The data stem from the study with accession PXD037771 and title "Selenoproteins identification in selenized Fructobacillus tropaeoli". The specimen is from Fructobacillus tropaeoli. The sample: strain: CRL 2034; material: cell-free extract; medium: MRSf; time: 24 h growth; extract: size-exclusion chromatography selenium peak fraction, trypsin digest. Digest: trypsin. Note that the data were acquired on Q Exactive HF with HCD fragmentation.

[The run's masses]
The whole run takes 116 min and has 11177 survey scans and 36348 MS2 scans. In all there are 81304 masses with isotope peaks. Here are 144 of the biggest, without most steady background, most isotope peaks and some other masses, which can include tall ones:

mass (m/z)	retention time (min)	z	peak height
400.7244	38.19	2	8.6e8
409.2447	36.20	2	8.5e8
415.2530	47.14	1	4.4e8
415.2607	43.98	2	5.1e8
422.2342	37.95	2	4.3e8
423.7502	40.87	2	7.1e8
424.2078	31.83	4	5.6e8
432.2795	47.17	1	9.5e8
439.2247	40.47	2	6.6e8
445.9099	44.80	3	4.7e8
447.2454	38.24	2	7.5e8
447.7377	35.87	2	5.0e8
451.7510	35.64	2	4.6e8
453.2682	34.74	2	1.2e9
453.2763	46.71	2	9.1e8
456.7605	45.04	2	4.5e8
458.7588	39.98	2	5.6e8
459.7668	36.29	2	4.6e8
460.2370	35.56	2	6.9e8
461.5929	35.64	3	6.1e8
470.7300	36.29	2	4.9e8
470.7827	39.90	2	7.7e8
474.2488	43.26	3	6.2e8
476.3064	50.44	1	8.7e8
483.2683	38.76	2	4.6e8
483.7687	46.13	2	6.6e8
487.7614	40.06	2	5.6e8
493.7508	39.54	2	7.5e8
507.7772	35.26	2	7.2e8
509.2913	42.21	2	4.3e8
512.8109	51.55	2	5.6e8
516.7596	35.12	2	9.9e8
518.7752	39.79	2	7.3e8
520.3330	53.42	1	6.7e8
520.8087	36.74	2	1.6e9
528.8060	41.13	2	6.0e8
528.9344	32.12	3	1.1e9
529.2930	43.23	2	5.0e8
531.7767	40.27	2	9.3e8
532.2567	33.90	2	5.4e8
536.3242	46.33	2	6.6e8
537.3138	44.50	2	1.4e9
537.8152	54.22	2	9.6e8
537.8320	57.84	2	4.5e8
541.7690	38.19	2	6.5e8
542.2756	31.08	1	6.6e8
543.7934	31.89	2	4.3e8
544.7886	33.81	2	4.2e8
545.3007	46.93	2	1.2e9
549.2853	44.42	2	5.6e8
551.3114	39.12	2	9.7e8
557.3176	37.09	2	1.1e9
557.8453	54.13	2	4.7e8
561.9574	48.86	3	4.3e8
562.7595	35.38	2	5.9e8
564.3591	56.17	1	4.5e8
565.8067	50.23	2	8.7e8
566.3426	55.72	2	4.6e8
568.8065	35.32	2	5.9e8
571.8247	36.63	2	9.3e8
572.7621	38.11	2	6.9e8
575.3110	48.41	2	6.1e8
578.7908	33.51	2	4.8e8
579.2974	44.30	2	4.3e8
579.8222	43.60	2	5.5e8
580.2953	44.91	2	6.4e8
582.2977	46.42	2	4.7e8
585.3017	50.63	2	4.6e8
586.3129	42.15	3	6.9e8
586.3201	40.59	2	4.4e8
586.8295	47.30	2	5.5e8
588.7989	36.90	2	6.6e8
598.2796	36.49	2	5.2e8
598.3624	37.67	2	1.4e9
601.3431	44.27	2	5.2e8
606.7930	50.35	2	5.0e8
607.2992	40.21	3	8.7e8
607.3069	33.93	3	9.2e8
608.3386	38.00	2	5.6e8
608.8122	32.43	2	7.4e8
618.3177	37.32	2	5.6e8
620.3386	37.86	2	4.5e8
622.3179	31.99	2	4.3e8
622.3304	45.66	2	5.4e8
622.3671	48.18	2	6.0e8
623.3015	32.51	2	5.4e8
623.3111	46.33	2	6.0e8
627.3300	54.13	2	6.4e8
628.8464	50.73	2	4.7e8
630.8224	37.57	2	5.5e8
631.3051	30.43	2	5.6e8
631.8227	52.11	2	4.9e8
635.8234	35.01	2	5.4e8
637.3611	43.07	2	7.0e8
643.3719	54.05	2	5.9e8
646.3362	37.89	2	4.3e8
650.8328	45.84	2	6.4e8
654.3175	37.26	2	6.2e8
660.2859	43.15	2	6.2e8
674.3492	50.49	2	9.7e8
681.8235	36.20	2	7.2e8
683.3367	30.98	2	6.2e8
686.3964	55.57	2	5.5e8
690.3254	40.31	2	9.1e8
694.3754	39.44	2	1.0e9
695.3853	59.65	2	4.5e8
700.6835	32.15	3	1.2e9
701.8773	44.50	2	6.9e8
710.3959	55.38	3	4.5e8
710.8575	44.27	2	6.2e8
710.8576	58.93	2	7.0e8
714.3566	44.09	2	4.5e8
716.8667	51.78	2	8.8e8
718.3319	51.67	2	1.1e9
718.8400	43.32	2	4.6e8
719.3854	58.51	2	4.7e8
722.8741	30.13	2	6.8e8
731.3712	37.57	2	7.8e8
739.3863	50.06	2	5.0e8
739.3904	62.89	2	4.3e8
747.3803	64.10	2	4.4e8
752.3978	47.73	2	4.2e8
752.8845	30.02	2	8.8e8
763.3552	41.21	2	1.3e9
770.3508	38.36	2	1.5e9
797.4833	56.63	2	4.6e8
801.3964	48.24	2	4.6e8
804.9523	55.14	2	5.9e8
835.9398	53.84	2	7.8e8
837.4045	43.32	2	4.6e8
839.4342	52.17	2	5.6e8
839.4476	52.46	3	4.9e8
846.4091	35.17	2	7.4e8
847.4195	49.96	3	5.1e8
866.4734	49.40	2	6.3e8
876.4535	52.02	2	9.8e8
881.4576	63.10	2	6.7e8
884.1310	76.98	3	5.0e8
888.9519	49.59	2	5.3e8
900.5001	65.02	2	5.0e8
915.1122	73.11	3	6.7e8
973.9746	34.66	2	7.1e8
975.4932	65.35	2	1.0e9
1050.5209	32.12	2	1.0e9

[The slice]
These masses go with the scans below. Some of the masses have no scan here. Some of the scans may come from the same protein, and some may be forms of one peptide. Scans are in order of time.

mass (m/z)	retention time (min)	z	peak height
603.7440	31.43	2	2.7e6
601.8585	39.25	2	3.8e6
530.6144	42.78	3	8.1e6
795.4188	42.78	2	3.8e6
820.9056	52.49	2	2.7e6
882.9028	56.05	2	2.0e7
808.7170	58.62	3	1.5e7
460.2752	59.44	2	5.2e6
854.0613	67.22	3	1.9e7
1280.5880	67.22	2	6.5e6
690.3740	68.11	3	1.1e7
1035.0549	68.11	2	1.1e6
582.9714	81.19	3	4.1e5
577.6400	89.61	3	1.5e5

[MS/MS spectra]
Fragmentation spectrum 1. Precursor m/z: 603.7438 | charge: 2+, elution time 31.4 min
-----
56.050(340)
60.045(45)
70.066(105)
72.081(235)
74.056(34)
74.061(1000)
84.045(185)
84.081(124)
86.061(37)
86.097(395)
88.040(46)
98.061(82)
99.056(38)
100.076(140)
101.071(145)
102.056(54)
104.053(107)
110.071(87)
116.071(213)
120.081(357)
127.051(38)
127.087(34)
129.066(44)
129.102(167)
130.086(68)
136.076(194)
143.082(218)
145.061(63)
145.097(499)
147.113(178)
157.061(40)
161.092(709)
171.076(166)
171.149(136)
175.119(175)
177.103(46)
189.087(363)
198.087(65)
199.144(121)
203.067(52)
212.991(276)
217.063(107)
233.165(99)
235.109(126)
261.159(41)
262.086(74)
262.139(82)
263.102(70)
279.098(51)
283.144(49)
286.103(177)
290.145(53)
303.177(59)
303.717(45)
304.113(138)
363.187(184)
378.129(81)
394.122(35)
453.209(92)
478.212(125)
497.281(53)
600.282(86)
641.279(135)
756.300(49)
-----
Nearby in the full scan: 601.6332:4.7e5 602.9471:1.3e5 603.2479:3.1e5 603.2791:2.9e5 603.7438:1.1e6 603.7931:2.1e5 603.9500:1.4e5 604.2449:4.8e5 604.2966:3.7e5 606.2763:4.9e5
Peptide call: TSDFDYDTDK
Confidence: 99%
Fragment assignments: 60.05 = S immonium; 74.06 = a1; 84.08 = K-NH3 immonium; 88.04 = D immonium; 120.08 = F immonium; 129.10 = y1-H2O; 130.09 = y1-NH3; 136.08 = Y immonium; 147.11 = y1; 161.09 = a2; 171.08 = b2-H2O; 189.09 = b2; 203.07 = int(SD); 235.11 = int(DF-CO); 262.14 = y2; 263.10 = int(DF); 279.10 = int(DY); 286.10 = b3-H2O; 304.11 = b3; 363.19 = y3; 378.13 = int(DFD); 394.12 = int(DYD); 478.21 = y4; 641.28 = y5; 756.30 = y6

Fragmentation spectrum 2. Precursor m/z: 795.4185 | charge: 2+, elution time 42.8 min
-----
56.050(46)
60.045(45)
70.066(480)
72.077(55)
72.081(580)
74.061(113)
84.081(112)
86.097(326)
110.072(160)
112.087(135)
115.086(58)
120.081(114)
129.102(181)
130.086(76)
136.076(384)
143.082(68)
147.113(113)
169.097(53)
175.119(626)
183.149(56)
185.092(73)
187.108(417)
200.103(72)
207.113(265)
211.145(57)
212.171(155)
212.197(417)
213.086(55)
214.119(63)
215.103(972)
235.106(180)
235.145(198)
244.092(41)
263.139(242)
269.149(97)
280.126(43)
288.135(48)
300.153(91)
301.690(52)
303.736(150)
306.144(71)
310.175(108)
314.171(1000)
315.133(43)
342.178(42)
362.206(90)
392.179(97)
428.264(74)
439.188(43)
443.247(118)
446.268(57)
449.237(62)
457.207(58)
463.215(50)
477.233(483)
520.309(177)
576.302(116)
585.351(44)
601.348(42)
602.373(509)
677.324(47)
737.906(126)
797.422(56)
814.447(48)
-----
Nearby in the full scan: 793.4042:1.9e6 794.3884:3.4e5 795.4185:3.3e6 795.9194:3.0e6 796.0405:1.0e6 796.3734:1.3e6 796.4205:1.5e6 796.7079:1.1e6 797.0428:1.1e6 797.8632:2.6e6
Peptide call: DVVYVEAPDSALRR
Confidence: 99%
Fragment assignments: 60.05 = S immonium; 70.07 = P immonium; 72.08 = V immonium; 86.10 = L/I immonium; 112.09 = R-NH3 immonium; 136.08 = Y immonium; 169.10 = int(AP); 175.12 = y1; 185.09 = int(PD-CO); 187.11 = a2; 213.09 = int(PD); 215.10 = b2; 235.15 = int(VY-CO); 263.14 = int(VY); 300.15 = int(VEA); 314.17 = b3; 362.21 = int(VVY); 392.18 = int(YVE); 428.26 = int(SALR); 443.25 = y8^2; 449.24 = a4; 463.22 = int(YVEA); 477.23 = b4; 576.30 = b5; 585.35 = y5-NH3; 602.37 = y5; 737.91 = y13^2; 797.42 = y7-NH3; 814.45 = y7

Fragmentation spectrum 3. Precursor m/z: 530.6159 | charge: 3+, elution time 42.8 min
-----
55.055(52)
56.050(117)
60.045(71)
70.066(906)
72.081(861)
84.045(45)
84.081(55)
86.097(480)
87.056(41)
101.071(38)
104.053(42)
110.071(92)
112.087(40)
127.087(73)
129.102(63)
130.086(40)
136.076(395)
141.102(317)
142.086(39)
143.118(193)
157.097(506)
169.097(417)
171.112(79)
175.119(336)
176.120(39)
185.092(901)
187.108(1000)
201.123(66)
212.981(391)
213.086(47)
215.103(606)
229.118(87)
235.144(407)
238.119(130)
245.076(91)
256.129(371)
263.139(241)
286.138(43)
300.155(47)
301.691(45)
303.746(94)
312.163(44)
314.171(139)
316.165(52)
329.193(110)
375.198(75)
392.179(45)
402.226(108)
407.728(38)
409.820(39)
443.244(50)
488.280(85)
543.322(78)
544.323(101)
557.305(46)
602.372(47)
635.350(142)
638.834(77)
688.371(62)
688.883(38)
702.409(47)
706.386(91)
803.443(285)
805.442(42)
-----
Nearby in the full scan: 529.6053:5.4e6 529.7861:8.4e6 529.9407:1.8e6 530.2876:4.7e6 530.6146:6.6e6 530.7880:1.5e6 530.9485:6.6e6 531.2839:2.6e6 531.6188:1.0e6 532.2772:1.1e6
Same neutral mass as scan 2, at another charge and at about the same time. Recurring here: that scan's b2, b3, y1, y5 and y8^2.
Peptide call: DVVYVEAPDSALRR
Confidence: 99%
Fragment assignments: 60.05 = S immonium; 70.07 = P immonium; 72.08 = V immonium; 84.05 = E-H2O immonium; 86.10 = L/I immonium; 112.09 = R-NH3 immonium; 136.08 = Y immonium; 141.10 = int(AP-CO); 169.10 = int(AP); 175.12 = y1; 176.12 = y1 iso1; 185.09 = int(PD-CO); 187.11 = a2; 201.12 = int(VE-CO); 213.09 = int(PD); 215.10 = b2; 229.12 = int(VE); 235.14 = int(VY-CO); 263.14 = int(VY); 300.16 = int(VEA); 301.69 = y5^2; 314.17 = b3; 392.18 = int(YVE); 407.73 = y7^2; 443.24 = y8^2; 557.31 = y10^2; 602.37 = y5; 638.83 = y11^2; 688.37 = y12^2

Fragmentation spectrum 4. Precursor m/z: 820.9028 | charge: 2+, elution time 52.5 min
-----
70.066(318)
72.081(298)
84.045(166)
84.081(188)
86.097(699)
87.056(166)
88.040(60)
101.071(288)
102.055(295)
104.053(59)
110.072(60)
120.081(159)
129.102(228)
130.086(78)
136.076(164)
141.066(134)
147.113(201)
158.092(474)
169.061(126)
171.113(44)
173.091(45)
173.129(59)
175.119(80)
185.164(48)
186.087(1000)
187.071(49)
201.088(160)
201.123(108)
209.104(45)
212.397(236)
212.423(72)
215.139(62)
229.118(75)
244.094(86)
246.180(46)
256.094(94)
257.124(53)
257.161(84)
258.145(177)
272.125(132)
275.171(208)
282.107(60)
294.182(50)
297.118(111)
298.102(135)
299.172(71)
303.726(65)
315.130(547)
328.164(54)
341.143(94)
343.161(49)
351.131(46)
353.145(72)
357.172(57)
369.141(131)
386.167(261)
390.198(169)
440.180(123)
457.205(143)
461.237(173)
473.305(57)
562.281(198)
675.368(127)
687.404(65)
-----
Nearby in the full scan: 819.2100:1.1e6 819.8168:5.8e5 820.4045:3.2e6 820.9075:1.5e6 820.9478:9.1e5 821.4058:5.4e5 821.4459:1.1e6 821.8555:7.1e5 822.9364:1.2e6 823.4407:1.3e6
Peptide call: NAEAAMTLYLTADQK as its M+1 isotope
Confidence: 99%
Fragment assignments: 84.05 = E-H2O immonium; 84.08 = K-NH3 immonium; 86.10 = L/I immonium; 87.06 = a1; 88.04 = D immonium; 101.07 = Q immonium; 102.06 = E immonium; 104.05 = M immonium; 129.10 = y1-H2O; 130.09 = y1-NH3; 136.08 = Y immonium; 147.11 = y1; 158.09 = a2; 169.06 = b2-NH3; 173.09 = int(TA); 186.09 = b2; 187.07 = int(AD); 201.09 = int(AE); 215.14 = int(TL); 244.09 = int(DQ); 257.16 = y2-H2O; 258.15 = y2-NH3; 272.13 = int(AEA); 275.17 = y2; 297.12 = b3-H2O; 298.10 = b3-NH3; 315.13 = b3; 343.16 = int(AEAA); 369.14 = b4-NH3; 386.17 = b4; 390.20 = y3; 440.18 = b5-NH3; 457.21 = b5; 461.24 = y4; 562.28 = y5; 675.37 = y6

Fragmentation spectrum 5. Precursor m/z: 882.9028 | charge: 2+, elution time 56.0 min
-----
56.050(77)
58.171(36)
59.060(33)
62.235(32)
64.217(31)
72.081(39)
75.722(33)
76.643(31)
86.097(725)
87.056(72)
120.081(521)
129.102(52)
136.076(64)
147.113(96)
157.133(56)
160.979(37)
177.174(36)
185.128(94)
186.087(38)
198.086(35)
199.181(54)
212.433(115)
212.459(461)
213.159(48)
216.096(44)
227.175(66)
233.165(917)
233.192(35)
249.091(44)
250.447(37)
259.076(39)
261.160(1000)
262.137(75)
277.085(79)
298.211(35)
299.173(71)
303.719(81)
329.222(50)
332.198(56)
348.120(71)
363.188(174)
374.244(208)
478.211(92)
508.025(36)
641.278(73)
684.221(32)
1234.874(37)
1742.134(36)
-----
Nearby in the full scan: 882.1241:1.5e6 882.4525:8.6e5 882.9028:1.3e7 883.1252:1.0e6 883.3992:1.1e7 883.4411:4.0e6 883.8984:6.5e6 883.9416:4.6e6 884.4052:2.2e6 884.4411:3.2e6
Relative to scan 1, this peptide measures about 558.32 Da heavier. Recurring here: scan 1's y1, y2, y3, y4 and y5.
Peptide call: FLLANTSDFDYDTDK
Confidence: 99%
Fragment assignments: 86.10 = L/I immonium; 87.06 = N immonium; 120.08 = F immonium; 129.10 = y1-H2O; 136.08 = Y immonium; 147.11 = y1; 157.13 = int(LA-CO); 185.13 = int(LA); 186.09 = int(AN); 198.09 = int(NT-H2O); 199.18 = int(LL-CO); 216.10 = int(NT); 227.18 = int(LL); 233.17 = a2; 261.16 = b2; 262.14 = y2; 298.21 = int(LLA); 299.17 = int(LAN); 363.19 = y3; 374.24 = b3; 478.21 = y4; 641.28 = y5

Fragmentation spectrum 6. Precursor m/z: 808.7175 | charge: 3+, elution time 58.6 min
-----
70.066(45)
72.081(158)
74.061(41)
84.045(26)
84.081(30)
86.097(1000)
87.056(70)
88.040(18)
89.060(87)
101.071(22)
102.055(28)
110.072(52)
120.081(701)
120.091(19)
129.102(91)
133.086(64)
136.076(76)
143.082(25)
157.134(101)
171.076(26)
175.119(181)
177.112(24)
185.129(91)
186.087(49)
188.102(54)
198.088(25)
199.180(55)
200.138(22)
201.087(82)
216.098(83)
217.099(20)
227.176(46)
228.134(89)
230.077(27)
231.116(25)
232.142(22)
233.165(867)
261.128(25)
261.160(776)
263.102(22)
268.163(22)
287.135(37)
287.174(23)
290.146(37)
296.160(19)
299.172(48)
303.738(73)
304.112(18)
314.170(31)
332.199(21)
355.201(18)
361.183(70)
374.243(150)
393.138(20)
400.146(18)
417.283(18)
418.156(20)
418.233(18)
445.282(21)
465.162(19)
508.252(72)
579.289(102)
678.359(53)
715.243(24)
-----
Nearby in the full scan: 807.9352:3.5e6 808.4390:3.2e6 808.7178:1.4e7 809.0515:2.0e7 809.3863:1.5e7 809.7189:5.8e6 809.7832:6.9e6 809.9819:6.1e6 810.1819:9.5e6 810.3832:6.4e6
Peptide call: FLLANTSDFDYDTDKVAFADR
Confidence: 90%
Fragment assignments: 72.08 = V immonium; 74.06 = T immonium; 84.08 = K-NH3 immonium; 86.10 = L/I immonium; 87.06 = N immonium; 88.04 = D immonium; 120.08 = F immonium; 136.08 = Y immonium; 157.13 = int(LA-CO); 175.12 = y1; 185.13 = int(LA); 186.09 = int(AN); 188.10 = int(NT-CO); 198.09 = int(NT-H2O); 199.18 = int(LL-CO); 216.10 = int(NT); 217.10 = int(NT) iso1; 227.18 = int(LL); 233.17 = a2; 261.16 = b2; 263.10 = int(DF); 287.14 = int(ANT); 290.15 = y2; 299.17 = int(LAN); 304.11 = int(TSD); 361.18 = y3; 374.24 = b3; 417.28 = a4; 418.16 = int(NTSD); 445.28 = b4; 465.16 = int(SDFD); 508.25 = y4; 579.29 = y5; 678.36 = y6

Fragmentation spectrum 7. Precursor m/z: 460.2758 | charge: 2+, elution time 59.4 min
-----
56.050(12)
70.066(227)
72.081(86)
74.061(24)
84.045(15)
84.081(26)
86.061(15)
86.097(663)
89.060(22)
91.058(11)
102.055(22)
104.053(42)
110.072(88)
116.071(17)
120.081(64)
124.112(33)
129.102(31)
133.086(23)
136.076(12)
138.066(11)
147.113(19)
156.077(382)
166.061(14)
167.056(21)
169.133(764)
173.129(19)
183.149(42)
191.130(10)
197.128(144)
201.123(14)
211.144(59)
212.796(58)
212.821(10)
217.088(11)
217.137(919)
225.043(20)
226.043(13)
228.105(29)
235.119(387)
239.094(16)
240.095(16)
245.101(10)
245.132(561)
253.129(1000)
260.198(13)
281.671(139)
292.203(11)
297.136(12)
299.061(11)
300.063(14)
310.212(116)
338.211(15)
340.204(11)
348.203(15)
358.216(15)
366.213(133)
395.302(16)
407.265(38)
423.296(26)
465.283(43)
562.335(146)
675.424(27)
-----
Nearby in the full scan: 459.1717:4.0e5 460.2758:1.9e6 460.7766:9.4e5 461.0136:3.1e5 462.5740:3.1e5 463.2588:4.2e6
Peptide call: LMLPVLPH
Confidence: 99%
Fragment assignments: 70.07 = P immonium; 72.08 = V immonium; 86.10 = L/I immonium; 104.05 = M immonium; 110.07 = H immonium; 138.07 = y1-H2O; 156.08 = y1; 169.13 = int(PV-CO); 183.15 = int(LP-CO); 197.13 = int(PV); 211.14 = int(LP); 217.14 = a2; 235.12 = y2-H2O; 245.13 = b2; 253.13 = y2; 281.67 = y5^2; 310.21 = int(LPV); 338.21 = y6^2; 340.20 = b3-H2O; 348.20 = y3-H2O; 358.22 = b3; 366.21 = y3; 407.27 = int(PVLP); 423.30 = int(LPVL); 465.28 = y4; 562.34 = y5; 675.42 = y6

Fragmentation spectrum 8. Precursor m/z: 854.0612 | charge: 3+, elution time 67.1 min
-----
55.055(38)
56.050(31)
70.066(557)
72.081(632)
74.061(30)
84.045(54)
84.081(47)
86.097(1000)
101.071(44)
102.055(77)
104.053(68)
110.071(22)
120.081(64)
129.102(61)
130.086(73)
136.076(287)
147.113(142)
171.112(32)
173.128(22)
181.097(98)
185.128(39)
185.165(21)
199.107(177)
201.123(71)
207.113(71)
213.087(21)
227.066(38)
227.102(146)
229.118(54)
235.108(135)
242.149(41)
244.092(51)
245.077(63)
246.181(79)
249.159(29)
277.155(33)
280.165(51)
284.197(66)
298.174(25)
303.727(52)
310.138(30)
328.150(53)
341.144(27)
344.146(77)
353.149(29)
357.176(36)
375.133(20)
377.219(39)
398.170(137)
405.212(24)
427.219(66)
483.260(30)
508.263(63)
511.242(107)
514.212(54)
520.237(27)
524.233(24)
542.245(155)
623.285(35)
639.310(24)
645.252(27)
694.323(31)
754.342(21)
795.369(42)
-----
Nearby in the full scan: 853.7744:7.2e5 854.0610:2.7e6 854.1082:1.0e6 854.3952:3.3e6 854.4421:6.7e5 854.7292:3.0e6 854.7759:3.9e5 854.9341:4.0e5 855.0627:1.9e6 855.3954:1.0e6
Peptide call: YAYLQDMPTVEDLPETADMMVK
Confidence: 99%
Fragment assignments: 70.07 = P immonium; 72.08 = V immonium; 74.06 = y1^2; 84.05 = E-H2O immonium; 84.08 = K-NH3 immonium; 86.10 = L/I immonium; 101.07 = Q immonium; 102.06 = E immonium; 104.05 = M immonium; 129.10 = y1-H2O; 130.09 = y1-NH3; 136.08 = Y immonium; 147.11 = y1; 171.11 = int(PT-CO); 173.13 = int(TV-CO); 181.10 = int(PT-H2O); 199.11 = int(PT); 201.12 = int(TV); 207.11 = a2; 227.07 = int(ED-H2O); 227.10 = int(PE); 229.12 = int(VE); 235.11 = b2; 242.15 = int(LQ); 244.09 = int(QD); 245.08 = int(ED); 246.18 = y2; 249.16 = int(YL-CO); 277.16 = int(YL); 280.17 = int(PTV-H2O); 298.17 = int(PTV); 310.14 = int(PET-H2O); 328.15 = int(PET); 344.15 = int(VED); 357.18 = int(LQD); 375.13 = int(QDM); 377.22 = y3; 398.17 = b3; 405.21 = int(YLQ); 427.22 = int(PTVE); 508.26 = y4; 511.24 = y9^2; 514.21 = int(PETAD); 520.24 = int(YLQD); 542.25 = int(PTVED); 623.29 = y5; 639.31 = b5; 645.25 = int(PETADM); 694.32 = y6; 754.34 = b6; 795.37 = y7

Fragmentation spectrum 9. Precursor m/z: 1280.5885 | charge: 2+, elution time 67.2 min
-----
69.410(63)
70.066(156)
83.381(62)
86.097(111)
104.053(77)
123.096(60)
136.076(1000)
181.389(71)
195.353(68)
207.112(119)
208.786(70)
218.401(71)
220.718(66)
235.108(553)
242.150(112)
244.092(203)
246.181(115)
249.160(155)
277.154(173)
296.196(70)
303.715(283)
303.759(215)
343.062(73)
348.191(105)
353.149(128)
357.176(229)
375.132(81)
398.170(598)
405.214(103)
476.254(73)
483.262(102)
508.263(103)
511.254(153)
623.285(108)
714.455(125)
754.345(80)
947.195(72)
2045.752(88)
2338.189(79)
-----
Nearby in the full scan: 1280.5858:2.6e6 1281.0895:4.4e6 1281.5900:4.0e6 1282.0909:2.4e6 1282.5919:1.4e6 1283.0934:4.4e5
The same neutral mass as scan 8, in a different charge state and at about the same time. Shared peaks include scan 8's b2, b3, b6, y2, y4 and y5.
Peptide call: YAYLQDMPTVEDLPETADMMVK
Confidence: 90%
Fragment assignments: 70.07 = P immonium; 86.10 = L/I immonium; 104.05 = M immonium; 136.08 = Y immonium; 207.11 = a2; 235.11 = b2; 242.15 = int(LQ); 244.09 = int(QD); 246.18 = y2; 249.16 = int(YL-CO); 277.15 = int(YL); 348.19 = int(AYL); 357.18 = int(LQD); 375.13 = int(QDM); 398.17 = b3; 405.21 = int(YLQ); 476.25 = int(AYLQ); 483.26 = a4; 508.26 = y4; 511.25 = b4; 623.29 = y5; 754.35 = b6

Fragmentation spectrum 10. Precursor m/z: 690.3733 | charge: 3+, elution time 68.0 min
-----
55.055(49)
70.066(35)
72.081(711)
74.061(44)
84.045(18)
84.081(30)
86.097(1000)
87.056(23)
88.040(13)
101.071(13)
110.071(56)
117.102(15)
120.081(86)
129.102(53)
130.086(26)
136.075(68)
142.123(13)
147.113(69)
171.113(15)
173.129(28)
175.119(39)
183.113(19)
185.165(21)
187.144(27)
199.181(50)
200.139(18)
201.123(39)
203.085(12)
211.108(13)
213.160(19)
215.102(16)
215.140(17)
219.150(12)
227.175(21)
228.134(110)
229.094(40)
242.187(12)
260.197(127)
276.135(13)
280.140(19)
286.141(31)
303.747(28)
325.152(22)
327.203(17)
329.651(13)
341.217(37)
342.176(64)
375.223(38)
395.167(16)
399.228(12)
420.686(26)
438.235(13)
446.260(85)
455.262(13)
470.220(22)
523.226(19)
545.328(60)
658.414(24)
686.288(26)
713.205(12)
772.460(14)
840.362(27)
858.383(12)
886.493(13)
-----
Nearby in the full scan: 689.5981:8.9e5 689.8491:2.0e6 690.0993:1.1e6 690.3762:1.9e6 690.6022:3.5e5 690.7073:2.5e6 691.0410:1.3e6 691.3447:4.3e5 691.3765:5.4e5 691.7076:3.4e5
Peptide call: AAHDQYATVLLNNLVADLK
Confidence: 99%
Fragment assignments: 72.08 = V immonium; 74.06 = y1^2; 84.05 = Q-NH3 immonium; 84.08 = K-NH3 immonium; 86.10 = L/I immonium; 87.06 = N immonium; 88.04 = D immonium; 101.07 = Q immonium; 110.07 = H immonium; 129.10 = y1-H2O; 130.09 = y1-NH3; 136.08 = Y immonium; 147.11 = y1; 171.11 = int(VA); 173.13 = int(TV-CO); 183.11 = int(TV-H2O); 185.17 = int(VL-CO); 199.18 = int(LL-CO); 200.14 = int(LN-CO); 201.12 = int(TV); 213.16 = int(VL); 227.18 = int(LL); 228.13 = int(LN); 229.09 = int(NN); 242.19 = y2-H2O; 260.20 = y2; 280.14 = b3; 286.14 = int(VAD); 327.20 = int(NLV); 341.22 = int(LLN); 342.18 = int(LNN); 375.22 = y3; 395.17 = b4; 420.69 = b8-H2O^2; 446.26 = y4; 455.26 = int(LLNN); 470.22 = b9-H2O^2; 523.23 = b5; 545.33 = y5; 658.41 = y6; 686.29 = b6; 772.46 = y7; 840.36 = b8-H2O; 858.38 = b8; 886.49 = y8

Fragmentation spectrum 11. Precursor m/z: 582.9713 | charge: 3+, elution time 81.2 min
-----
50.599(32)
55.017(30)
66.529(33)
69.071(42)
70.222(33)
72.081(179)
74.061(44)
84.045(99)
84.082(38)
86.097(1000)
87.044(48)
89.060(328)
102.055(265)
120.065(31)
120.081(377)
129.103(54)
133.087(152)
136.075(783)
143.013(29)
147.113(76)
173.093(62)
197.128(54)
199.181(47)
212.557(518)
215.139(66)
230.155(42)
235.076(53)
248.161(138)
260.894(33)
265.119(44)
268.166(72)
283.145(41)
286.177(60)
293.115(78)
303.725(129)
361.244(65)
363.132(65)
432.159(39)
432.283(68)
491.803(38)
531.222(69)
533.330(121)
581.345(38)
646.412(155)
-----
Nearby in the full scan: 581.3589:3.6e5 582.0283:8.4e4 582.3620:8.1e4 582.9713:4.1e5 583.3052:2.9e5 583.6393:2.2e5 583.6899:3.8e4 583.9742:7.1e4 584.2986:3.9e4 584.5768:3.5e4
Peptide call: SM[Oxidation]QSVFYEILTALTK
Confidence: 99%
Fragment assignments: 72.08 = V immonium; 74.06 = y1^2; 84.05 = E-H2O immonium; 84.08 = K-NH3 immonium; 86.10 = L/I immonium; 102.06 = E immonium; 120.08 = F immonium; 129.10 = y1-H2O; 136.08 = Y immonium; 147.11 = y1; 173.09 = int(TA); 197.13 = int(LT-H2O); 215.14 = int(LT); 235.08 = b2; 248.16 = y2; 265.12 = int(YE-CO); 268.17 = int(LTA-H2O); 286.18 = int(LTA); 293.12 = int(YE); 361.24 = y3; 363.13 = b3; 432.16 = b4-H2O; 432.28 = y4; 531.22 = b5-H2O; 533.33 = y5; 646.41 = y6

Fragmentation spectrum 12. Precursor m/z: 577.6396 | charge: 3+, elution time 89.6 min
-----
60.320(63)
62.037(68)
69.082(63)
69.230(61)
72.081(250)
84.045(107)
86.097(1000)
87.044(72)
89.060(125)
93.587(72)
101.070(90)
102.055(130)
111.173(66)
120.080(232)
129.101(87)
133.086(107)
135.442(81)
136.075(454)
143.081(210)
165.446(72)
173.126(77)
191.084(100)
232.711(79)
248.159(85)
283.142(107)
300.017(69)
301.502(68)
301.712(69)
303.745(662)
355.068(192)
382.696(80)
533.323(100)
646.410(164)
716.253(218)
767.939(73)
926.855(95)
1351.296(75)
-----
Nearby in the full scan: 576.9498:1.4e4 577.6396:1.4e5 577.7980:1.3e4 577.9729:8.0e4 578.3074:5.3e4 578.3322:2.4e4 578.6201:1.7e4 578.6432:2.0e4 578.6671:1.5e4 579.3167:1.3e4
Relative to scan 11, the neutral mass is about 16.00 Da lighter. Recurring here: that scan's y2, y5 and y6.
Peptide call: SMQSVFYEILTALTK
Confidence: 60%
Fragment assignments: 72.08 = V immonium; 84.05 = E-H2O immonium; 86.10 = L/I immonium; 101.07 = Q immonium; 102.06 = E immonium; 120.08 = F immonium; 129.10 = y1-H2O; 136.08 = Y immonium; 191.08 = a2; 248.16 = y2; 533.32 = y5; 646.41 = y6

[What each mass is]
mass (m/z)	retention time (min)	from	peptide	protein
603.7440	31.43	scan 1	TSDFDYDTDK	ileS
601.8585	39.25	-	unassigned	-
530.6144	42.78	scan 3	DVVYVEAPDSALRR	ileS
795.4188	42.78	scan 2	DVVYVEAPDSALRR	ileS
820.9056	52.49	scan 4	NAEAAMTLYLTADQK as its M+1 isotope	ileS
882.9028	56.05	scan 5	FLLANTSDFDYDTDK	ileS
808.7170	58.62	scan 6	FLLANTSDFDYDTDKVAFADR	ileS
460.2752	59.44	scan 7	LMLPVLPH	ileS
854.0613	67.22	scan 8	YAYLQDMPTVEDLPETADMMVK	ileS
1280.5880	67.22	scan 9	YAYLQDMPTVEDLPETADMMVK	ileS
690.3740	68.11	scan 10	AAHDQYATVLLNNLVADLK	ileS
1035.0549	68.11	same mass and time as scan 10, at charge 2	AAHDQYATVLLNNLVADLK	ileS
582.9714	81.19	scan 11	SM[Oxidation]QSVFYEILTALTK	ileS
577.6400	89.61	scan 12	SMQSVFYEILTALTK (uncertain)	ileS, if the peptide is right

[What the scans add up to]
- Scans 1, 2, 3, 4, 5, 6, 7, 8, 9, 10 and 11: 9 peptides of Isoleucine--tRNA ligase (ileS, A0A3F3H804). These scans cover residues 656-695, 728-764, 780-801 and 828-842 of its 932 residues. Scan 12 may belong here too.